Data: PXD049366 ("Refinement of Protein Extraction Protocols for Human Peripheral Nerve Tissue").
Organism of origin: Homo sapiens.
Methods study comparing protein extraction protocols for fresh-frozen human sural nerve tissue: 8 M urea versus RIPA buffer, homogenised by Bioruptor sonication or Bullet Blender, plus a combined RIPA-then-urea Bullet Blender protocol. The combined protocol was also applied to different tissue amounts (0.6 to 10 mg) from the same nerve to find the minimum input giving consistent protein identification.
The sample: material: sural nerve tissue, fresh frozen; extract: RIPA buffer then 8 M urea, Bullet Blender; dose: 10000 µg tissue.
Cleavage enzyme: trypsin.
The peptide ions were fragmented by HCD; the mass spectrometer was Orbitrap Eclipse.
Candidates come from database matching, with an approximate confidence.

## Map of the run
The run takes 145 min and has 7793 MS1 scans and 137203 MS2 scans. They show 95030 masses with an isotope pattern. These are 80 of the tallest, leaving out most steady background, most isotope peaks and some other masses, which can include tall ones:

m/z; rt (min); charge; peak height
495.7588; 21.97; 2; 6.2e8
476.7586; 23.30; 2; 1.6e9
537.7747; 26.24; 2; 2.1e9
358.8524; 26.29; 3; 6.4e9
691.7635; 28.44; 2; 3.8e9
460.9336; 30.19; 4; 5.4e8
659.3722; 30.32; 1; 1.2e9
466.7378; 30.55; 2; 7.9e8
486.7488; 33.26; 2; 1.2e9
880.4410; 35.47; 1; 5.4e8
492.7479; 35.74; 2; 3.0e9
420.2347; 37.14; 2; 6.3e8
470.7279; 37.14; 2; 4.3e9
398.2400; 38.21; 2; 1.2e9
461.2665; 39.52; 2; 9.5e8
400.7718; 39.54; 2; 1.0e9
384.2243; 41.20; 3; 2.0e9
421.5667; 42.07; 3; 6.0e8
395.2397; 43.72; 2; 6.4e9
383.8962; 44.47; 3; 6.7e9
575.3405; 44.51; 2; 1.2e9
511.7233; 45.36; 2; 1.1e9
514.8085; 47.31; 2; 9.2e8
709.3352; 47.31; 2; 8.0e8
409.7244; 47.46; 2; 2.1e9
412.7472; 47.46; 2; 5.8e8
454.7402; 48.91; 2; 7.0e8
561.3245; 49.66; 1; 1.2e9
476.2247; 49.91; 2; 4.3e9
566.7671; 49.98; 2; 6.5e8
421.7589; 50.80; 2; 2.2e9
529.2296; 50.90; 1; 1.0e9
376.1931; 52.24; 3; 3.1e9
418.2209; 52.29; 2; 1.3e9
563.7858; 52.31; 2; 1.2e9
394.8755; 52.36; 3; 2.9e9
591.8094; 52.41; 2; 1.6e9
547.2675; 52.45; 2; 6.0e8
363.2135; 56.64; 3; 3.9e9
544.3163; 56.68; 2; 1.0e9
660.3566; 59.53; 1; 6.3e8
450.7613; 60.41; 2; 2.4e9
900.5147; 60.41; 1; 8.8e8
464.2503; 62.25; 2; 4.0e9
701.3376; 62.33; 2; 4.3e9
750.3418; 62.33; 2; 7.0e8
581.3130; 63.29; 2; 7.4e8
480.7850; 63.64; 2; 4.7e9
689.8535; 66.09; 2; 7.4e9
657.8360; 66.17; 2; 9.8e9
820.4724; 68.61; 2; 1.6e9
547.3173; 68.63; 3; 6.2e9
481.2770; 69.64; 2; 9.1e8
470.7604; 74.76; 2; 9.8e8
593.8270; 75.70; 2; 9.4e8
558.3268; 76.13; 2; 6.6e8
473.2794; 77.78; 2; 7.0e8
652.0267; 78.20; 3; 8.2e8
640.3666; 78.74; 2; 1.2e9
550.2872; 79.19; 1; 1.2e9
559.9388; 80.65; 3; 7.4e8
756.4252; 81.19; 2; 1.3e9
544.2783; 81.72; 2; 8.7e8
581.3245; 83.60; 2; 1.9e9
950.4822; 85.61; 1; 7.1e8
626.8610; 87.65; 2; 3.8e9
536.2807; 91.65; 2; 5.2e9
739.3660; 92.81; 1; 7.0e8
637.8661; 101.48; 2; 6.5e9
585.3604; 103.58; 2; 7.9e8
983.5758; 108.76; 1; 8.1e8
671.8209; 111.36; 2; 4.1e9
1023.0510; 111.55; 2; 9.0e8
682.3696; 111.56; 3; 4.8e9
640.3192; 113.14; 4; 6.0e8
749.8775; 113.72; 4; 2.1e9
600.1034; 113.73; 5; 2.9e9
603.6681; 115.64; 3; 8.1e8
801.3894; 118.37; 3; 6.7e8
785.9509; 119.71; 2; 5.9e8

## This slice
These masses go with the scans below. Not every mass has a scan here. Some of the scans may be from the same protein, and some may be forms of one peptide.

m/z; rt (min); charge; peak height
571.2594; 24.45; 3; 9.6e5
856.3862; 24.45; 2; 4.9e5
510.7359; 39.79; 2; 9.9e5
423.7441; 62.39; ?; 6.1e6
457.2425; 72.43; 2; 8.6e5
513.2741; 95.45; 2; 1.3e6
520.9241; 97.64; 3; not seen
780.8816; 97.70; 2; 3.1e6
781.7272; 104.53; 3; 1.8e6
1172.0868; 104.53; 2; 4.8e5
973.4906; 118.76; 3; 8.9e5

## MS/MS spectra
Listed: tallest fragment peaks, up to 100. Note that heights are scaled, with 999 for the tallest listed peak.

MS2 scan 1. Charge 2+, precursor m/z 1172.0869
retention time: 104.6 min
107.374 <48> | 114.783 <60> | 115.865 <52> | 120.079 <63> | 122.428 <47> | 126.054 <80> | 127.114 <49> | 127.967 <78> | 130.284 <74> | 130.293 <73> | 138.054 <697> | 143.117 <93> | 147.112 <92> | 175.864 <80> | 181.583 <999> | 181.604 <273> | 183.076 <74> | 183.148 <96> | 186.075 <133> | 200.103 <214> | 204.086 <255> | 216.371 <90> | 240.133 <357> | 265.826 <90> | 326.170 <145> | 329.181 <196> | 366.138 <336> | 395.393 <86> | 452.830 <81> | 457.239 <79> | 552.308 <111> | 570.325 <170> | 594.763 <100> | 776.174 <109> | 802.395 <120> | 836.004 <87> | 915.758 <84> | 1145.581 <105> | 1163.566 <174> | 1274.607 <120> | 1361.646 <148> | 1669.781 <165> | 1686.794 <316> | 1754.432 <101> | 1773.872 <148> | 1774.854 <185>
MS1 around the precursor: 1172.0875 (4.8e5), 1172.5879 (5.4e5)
Peaks accounted for:
- y1, 147.11
- y7, 802.40
- y10, 1145.58
- y11, 1274.61
- y12, 1361.65
- y15, 1686.79
- y16, 1773.87
- b4, 329.18
- b5, 457.24
- b6, 570.33
- y15-NH3, 1669.78
- b3-H2O, 240.13
- b6-H2O, 552.31
- p-NH3++, 1163.57
- PLD internal, 326.17
Candidates:
* ASVAQLSPLDSETLENEANNIK: 90%
Protein: Laminin subunit gamma-1 (LAMC1, P11047)

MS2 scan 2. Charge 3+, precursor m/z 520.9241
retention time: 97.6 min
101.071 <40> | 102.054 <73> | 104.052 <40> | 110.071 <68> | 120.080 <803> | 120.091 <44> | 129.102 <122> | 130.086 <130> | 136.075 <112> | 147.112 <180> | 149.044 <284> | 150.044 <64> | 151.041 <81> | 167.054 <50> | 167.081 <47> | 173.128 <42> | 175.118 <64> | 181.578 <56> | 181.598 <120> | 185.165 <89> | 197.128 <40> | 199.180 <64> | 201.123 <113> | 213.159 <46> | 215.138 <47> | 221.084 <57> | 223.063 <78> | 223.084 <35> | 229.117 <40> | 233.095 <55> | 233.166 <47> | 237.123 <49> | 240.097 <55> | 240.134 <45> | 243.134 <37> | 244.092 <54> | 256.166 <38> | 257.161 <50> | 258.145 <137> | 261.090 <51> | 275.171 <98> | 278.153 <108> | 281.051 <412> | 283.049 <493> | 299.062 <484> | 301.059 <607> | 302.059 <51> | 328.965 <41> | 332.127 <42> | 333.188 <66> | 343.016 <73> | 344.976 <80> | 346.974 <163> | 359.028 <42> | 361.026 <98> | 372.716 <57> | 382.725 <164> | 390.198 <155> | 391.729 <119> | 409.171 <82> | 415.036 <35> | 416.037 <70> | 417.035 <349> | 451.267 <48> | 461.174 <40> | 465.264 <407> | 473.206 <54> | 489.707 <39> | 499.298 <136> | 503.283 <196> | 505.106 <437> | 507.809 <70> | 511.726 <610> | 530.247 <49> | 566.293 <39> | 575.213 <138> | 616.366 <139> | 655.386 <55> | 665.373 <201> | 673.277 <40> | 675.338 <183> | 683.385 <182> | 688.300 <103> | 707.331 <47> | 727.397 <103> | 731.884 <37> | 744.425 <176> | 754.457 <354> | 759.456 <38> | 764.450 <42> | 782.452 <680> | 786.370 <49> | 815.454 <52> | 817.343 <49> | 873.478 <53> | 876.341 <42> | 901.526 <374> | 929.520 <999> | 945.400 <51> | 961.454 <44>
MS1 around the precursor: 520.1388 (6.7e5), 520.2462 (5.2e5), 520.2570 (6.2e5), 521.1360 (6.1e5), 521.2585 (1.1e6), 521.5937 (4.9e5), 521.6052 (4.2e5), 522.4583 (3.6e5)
Peaks accounted for:
- y1, 147.11
- y2, 275.17
- y3, 390.20
- y4, 503.28
- y5, 616.37
- y6, 744.43
- y6++, 372.72
- y7, 873.48
- b2, 261.09
- b3, 332.13
- b4, 461.17
- b5, 575.21
- b6, 688.30
- b7, 817.34
- b8, 945.40
- y1-H2O, 129.10
- y1-NH3, 130.09
- y2-H2O, 257.16
- y2-NH3, 258.15
- y6-NH3, 727.40
- a2, 233.10
- Q immonium, 101.07
- E immonium, 102.05
- M immonium, 104.05
Candidates:
* MEAENLEQLIDQK: 90%
Protein: Laminin subunit gamma-1 (LAMC1, P11047)

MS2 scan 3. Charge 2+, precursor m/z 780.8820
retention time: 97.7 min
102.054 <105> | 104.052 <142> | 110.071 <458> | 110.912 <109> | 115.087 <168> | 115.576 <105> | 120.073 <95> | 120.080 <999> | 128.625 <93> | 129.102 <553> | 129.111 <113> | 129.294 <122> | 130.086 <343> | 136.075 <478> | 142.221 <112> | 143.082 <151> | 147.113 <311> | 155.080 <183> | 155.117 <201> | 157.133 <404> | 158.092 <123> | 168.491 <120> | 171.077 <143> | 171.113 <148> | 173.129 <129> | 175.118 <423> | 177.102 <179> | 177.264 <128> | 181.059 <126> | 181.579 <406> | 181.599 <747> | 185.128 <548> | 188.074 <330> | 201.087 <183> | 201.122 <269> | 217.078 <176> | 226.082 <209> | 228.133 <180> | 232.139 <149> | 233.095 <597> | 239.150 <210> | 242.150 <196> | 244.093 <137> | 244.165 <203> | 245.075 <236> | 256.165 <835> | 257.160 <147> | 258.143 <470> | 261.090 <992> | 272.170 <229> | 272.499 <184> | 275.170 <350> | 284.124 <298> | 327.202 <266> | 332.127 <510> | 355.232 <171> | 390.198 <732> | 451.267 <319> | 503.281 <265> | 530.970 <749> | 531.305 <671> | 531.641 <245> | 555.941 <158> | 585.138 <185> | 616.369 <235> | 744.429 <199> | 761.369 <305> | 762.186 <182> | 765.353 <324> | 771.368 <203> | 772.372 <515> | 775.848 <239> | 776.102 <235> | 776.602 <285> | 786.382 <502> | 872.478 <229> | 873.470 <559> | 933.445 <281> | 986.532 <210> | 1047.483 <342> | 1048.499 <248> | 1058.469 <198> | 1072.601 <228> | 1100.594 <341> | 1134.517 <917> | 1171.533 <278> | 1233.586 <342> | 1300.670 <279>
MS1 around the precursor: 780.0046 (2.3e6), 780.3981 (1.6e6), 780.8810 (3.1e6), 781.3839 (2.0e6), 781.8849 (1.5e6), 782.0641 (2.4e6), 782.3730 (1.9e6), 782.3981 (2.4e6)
The same neutral mass as scan 2, in a different charge state and at about the same time. The peaks in common include that scan's b3, y1, y2, y3, y4, y5, y6 and y7.
Peaks accounted for:
- y1, 147.11
- y2, 275.17
- y3, 390.20
- y4, 503.28
- y5, 616.37
- y6, 744.43
- y7, 873.47
- y9, 1100.59
- y11, 1300.67
- b2, 261.09
- b3, 332.13
- b9, 1058.47
- y1-H2O, 129.10
- y1-NH3, 130.09
- y2-H2O, 257.16
- y2-NH3, 258.14
- a2, 233.10
- p-NH3++, 772.37
- QLI internal, 355.23
- E immonium, 102.05
- M immonium, 104.05
Candidates:
* MEAENLEQLIDQK: 99%
Protein: Laminin subunit gamma-1 (LAMC1, P11047)

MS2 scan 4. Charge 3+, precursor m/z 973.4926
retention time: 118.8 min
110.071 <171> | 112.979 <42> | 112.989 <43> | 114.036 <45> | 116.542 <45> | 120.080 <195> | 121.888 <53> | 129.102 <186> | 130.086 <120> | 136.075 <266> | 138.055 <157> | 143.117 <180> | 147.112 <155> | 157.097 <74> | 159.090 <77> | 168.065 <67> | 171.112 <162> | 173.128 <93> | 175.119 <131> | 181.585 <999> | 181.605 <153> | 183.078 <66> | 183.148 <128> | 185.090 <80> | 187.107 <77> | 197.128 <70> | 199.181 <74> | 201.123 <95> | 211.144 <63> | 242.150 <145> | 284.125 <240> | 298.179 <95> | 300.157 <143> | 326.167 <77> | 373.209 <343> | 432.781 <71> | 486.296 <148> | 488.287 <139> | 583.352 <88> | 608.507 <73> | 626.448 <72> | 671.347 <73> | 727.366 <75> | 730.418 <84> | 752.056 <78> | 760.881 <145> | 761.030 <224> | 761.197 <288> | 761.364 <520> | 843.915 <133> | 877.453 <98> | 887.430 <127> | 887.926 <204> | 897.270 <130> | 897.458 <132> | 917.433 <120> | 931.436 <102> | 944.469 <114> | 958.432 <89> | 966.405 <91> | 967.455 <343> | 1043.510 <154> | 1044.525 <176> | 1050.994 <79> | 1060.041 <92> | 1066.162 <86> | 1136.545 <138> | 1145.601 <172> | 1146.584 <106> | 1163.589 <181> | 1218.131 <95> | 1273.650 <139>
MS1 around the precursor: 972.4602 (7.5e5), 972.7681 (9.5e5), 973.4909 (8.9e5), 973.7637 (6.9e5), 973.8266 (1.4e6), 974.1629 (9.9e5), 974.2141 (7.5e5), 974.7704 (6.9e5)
Peaks accounted for:
- y1, 147.11
- y4, 488.29
- y8, 931.44
- y9, 1044.53
- y15++, 843.92
- y16++, 887.43
- y19++, 1043.51
- b2, 171.11
- b3, 300.16
- b11, 1145.60
- y1-H2O, 129.10
- y1-NH3, 130.09
- y6-NH3, 671.35
- y22-NH3++, 1163.59
- a2, 143.12
- PLD internal, 326.17
- Y immonium, 136.08
- y16++ 13C, 887.93
Candidates:
* AVEIYASVAQLSPLDSETLENEANNIK: 90%
Protein: Laminin subunit gamma-1 (LAMC1, P11047)

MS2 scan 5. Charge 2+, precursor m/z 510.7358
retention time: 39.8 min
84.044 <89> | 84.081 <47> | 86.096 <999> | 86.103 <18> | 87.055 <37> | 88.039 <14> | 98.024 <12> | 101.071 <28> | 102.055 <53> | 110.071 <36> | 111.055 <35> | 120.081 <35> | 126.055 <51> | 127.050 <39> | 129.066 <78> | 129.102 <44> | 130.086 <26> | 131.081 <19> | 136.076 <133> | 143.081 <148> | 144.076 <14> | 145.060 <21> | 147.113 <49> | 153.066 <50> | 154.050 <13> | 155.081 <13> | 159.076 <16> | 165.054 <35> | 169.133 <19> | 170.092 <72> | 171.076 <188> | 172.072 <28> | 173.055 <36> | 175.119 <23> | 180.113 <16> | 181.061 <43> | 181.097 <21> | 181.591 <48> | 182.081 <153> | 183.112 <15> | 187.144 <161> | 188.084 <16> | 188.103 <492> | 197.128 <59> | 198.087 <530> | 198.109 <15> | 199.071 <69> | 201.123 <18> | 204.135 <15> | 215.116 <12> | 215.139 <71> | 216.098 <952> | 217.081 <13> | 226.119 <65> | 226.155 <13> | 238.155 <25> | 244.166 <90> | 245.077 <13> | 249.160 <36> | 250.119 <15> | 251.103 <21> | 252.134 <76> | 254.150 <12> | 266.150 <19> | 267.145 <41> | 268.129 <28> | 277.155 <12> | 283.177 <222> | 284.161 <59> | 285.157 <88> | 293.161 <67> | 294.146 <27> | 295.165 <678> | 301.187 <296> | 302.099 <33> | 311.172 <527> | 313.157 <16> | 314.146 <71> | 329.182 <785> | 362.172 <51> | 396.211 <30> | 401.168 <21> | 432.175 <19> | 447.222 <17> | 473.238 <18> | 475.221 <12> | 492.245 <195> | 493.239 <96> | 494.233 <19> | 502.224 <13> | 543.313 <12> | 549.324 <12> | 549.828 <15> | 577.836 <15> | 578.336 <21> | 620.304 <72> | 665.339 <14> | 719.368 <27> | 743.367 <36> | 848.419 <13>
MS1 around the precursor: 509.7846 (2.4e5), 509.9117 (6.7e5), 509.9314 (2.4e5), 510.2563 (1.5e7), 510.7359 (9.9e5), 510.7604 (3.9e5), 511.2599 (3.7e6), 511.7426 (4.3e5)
Peaks accounted for:
- y1, 147.11
- y2, 244.17
- y4, 473.24
- y5, 620.30
- y6, 719.37
- y7, 848.42
- b2, 173.06
- b3, 302.10
- b4, 401.17
- y1-H2O, 129.10
- y1-NH3, 130.09
- y2-H2O, 226.16
- a2, 145.06
- p-NH3++, 502.22
- E-H2O immonium, 84.04
- K-NH3 immonium, 84.08
- N immonium, 87.06
- D immonium, 88.04
- E immonium, 102.06
- F immonium, 120.08
Candidates:
* GDEVFNDPK: 80%
Protein: Laminin subunit gamma-1 (LAMC1, P11047), if the peptide is right

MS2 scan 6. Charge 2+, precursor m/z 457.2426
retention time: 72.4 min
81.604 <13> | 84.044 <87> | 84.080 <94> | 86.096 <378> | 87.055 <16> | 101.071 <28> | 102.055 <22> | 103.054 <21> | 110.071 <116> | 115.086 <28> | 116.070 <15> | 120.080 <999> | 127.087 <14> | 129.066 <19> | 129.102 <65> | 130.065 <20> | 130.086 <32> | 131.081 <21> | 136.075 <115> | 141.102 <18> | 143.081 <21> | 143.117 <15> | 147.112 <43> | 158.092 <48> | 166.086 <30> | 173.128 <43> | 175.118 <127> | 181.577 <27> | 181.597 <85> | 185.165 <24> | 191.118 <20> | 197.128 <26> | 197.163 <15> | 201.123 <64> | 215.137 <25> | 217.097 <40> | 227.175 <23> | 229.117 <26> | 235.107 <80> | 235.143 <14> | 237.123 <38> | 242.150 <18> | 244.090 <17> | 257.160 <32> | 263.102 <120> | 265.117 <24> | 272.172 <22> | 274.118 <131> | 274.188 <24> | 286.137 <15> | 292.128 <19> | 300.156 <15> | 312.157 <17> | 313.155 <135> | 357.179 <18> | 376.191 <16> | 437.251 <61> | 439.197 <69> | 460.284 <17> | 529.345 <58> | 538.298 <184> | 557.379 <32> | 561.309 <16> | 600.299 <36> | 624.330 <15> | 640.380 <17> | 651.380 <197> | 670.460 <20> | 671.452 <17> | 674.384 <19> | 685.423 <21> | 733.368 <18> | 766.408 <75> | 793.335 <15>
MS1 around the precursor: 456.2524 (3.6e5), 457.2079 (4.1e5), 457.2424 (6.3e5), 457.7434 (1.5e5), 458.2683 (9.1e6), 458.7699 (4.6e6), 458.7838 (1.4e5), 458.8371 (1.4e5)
Peaks accounted for:
- y1, 175.12
- y2, 274.19
- y3, 437.25
- y4, 538.30
- y5, 651.38
- y6, 766.41
- b2, 263.10
- y1-NH3, 158.09
- y2-NH3, 257.16
- a2, 235.11
- IT-H2O internal, 197.13
- DI-CO internal, 201.12
- IT internal, 215.14
- DI internal, 229.12
- TY-CO internal, 237.12
- TY internal, 265.12
- L/I immonium, 86.10
- F immonium, 120.08
- Y immonium, 136.08
Candidates:
* FDITYVR: 99%
Protein: Laminin subunit gamma-1 (LAMC1, P11047)

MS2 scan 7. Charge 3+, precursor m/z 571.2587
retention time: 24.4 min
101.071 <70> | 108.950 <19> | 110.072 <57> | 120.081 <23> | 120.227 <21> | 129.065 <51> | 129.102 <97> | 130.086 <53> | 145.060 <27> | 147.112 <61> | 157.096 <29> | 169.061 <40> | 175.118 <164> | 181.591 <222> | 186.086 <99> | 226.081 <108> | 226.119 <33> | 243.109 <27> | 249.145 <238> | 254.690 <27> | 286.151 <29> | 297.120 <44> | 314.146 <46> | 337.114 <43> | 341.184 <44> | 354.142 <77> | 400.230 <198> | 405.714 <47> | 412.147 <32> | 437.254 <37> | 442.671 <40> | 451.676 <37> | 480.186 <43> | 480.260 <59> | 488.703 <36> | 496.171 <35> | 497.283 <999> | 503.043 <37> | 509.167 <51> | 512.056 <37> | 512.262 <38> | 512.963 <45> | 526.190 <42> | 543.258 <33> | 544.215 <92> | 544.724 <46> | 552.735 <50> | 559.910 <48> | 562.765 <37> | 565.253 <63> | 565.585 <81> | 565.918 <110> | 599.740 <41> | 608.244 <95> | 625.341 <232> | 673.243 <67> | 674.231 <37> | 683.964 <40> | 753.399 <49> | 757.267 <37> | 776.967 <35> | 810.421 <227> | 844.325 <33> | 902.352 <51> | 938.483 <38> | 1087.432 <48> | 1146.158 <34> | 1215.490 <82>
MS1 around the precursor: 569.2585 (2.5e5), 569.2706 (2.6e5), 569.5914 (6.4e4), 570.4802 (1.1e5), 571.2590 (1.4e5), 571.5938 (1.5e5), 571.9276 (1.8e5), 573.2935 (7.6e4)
Peaks accounted for:
- y1, 175.12
- y3, 400.23
- y4, 497.28
- y4++, 249.15
- y5, 625.34
- y6, 753.40
- y7, 810.42
- y7++, 405.71
- y8, 938.48
- b6, 673.24
- b8, 902.35
- b10, 1087.43
- b11, 1215.49
- y2-NH3, 286.15
- y4-NH3, 480.26
- b2-H2O, 226.08
- b3-H2O, 354.14
- b4-NH3, 412.15
- b5-H2O, 526.19
- b7-NH3, 757.27
- p-H2O+++, 565.25
- p-NH3+++, 565.59
- QG internal, 186.09
- QP internal, 226.12
- NQ internal, 243.11
- QGQ internal, 314.15
- Q immonium, 101.07
- p-NH3+++ 13C, 565.92
Candidates:
* ENQGDETQGQQPPQR: 99%
Protein: Y-box-binding protein 1 (YBX1, P67809)

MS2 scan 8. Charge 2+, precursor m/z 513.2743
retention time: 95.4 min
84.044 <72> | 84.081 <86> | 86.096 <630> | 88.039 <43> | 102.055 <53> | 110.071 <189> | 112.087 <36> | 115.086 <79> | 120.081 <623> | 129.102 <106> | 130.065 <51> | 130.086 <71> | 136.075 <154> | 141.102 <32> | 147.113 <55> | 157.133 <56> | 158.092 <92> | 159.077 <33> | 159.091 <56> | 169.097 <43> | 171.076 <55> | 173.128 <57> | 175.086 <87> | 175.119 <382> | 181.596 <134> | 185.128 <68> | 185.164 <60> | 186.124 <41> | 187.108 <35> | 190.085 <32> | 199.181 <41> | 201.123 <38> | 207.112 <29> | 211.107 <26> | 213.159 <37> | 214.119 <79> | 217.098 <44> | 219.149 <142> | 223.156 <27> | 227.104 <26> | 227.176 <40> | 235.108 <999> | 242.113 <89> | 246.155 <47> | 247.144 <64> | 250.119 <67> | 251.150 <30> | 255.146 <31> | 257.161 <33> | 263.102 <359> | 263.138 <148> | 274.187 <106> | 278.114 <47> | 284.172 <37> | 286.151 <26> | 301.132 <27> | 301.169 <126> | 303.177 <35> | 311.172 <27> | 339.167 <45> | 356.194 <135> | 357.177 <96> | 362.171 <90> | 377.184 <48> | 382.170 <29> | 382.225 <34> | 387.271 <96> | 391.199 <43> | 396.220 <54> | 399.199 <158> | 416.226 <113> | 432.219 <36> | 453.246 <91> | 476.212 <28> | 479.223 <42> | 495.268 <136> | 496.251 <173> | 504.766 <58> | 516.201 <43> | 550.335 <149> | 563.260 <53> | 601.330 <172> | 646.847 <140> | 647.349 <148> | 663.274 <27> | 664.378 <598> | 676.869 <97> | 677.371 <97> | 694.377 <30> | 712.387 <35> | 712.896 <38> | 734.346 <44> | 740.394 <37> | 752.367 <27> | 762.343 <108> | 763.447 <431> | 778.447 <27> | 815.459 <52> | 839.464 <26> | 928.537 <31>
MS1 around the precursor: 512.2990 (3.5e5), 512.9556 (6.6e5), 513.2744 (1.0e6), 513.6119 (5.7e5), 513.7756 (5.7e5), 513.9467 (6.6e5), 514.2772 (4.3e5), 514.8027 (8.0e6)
Peaks accounted for:
- y1, 175.12
- y2, 274.19
- y3, 387.27
- y4, 550.34
- y5, 664.38
- y6, 763.45
- y6++, 382.23
- b2, 263.10
- b3, 362.17
- b4, 476.21
- b6, 752.37
- y1-NH3, 158.09
- y2-NH3, 257.16
- y5-NH3, 647.35
- b6-H2O, 734.35
- a1, 88.04
- a2, 235.11
- p-NH3++, 504.77
- LV-CO internal, 185.16
- VN-CO internal, 186.12
- LV internal, 213.16
- VN internal, 214.12
- FV-CO internal, 219.15
- FV internal, 247.14
- NY-CO internal, 250.12
- NY internal, 278.11
- VNY internal, 377.18
- NYL internal, 391.20
- L/I immonium, 86.10
- R-NH3 immonium, 112.09
- F immonium, 120.08
- Y immonium, 136.08
Candidates:
* DFVNYLVR: 99%
Protein: ATP-dependent RNA helicase A (DHX9, Q08211)

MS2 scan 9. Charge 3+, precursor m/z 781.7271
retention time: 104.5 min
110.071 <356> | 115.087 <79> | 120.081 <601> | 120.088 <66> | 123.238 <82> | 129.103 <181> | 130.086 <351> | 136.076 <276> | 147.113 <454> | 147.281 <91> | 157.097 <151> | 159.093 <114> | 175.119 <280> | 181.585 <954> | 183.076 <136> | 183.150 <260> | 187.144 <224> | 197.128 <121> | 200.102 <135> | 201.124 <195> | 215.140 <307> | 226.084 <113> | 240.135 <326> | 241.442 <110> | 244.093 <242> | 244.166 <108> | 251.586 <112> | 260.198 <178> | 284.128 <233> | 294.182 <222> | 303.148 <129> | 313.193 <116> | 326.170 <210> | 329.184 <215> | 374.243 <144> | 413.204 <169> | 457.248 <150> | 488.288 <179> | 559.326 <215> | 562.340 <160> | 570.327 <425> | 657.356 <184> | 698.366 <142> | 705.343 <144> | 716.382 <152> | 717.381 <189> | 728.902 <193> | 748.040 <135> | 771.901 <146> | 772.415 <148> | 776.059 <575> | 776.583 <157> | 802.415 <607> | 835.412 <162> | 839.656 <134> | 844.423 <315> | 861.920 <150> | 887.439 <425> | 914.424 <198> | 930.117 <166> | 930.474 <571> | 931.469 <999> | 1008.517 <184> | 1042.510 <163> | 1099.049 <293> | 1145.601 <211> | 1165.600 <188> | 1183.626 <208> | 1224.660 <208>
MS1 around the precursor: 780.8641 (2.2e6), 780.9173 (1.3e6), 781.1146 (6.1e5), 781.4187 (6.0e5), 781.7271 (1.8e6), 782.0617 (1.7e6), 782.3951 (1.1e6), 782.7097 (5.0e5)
The same neutral mass as scan 1, in a different charge state and at about the same time. Recurring here: that scan's b4, b5, b6, y1 and y10.
Peaks accounted for:
- y1, 147.11
- y2, 260.20
- y3, 374.24
- y4, 488.29
- y5, 559.33
- y7, 802.42
- y8, 931.47
- y10, 1145.60
- y16++, 887.44
- b4, 329.18
- b5, 457.25
- b6, 570.33
- b7, 657.36
- y1-H2O, 129.10
- y1-NH3, 130.09
- y8-NH3, 914.42
- y15-NH3++, 835.41
- b3-H2O, 240.14
- p-NH3+++, 776.06
- SPLD internal, 413.20
Candidates:
* ASVAQLSPLDSETLENEANNIK: 99%
Protein: Laminin subunit gamma-1 (LAMC1, P11047)

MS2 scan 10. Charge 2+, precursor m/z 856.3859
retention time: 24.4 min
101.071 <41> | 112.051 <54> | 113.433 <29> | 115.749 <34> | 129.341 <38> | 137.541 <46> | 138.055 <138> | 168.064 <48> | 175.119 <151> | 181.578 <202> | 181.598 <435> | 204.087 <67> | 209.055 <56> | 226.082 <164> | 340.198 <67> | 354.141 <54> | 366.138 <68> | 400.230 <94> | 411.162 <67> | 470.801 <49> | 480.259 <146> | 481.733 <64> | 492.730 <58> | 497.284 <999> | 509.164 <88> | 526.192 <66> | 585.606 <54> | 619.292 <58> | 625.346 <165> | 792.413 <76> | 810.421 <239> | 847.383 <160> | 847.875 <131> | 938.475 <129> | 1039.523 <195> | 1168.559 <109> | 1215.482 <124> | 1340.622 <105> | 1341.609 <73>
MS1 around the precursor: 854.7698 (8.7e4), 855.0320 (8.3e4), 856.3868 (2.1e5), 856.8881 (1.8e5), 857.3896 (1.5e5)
Same neutral mass as scan 7, in a different charge state and at about the same time. Shared peaks include scan 7's b11, y1, y3, y4, y5, y7 and y8.
Peaks accounted for:
- y1, 175.12
- y3, 400.23
- y4, 497.28
- y5, 625.35
- y7, 810.42
- y8, 938.48
- y9, 1039.52
- y10, 1168.56
- y12, 1340.62
- b11, 1215.48
- y4-NH3, 480.26
- b2-H2O, 226.08
- b3-H2O, 354.14
- b4-H2O, 411.16
- b5-H2O, 526.19
- p-H2O++, 847.38
- p-NH3++, 847.88
- Q immonium, 101.07
Candidates:
* ENQGDETQGQQPPQR: 99%
Protein: Y-box-binding protein 1 (YBX1, P67809)

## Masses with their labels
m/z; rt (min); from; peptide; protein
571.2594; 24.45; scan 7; ENQGDETQGQQPPQR; YBX1
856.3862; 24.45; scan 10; ENQGDETQGQQPPQR; YBX1
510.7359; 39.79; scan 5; GDEVFNDPK (uncertain); LAMC1, if the peptide is right
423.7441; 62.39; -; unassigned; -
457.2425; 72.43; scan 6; FDITYVR; LAMC1
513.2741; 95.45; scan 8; DFVNYLVR; DHX9
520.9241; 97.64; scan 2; MEAENLEQLIDQK; LAMC1
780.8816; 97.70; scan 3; MEAENLEQLIDQK; LAMC1
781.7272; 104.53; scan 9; ASVAQLSPLDSETLENEANNIK; LAMC1
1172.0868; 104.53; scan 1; ASVAQLSPLDSETLENEANNIK; LAMC1
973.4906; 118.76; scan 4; AVEIYASVAQLSPLDSETLENEANNIK; LAMC1

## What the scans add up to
- Scans 1, 2, 3, 4, 6 and 9: 4 peptides of Laminin subunit gamma-1 (LAMC1, P11047). These scans cover residues 143-149 and 1264-1303 of its 1609 residues. Scan 5 may belong here too.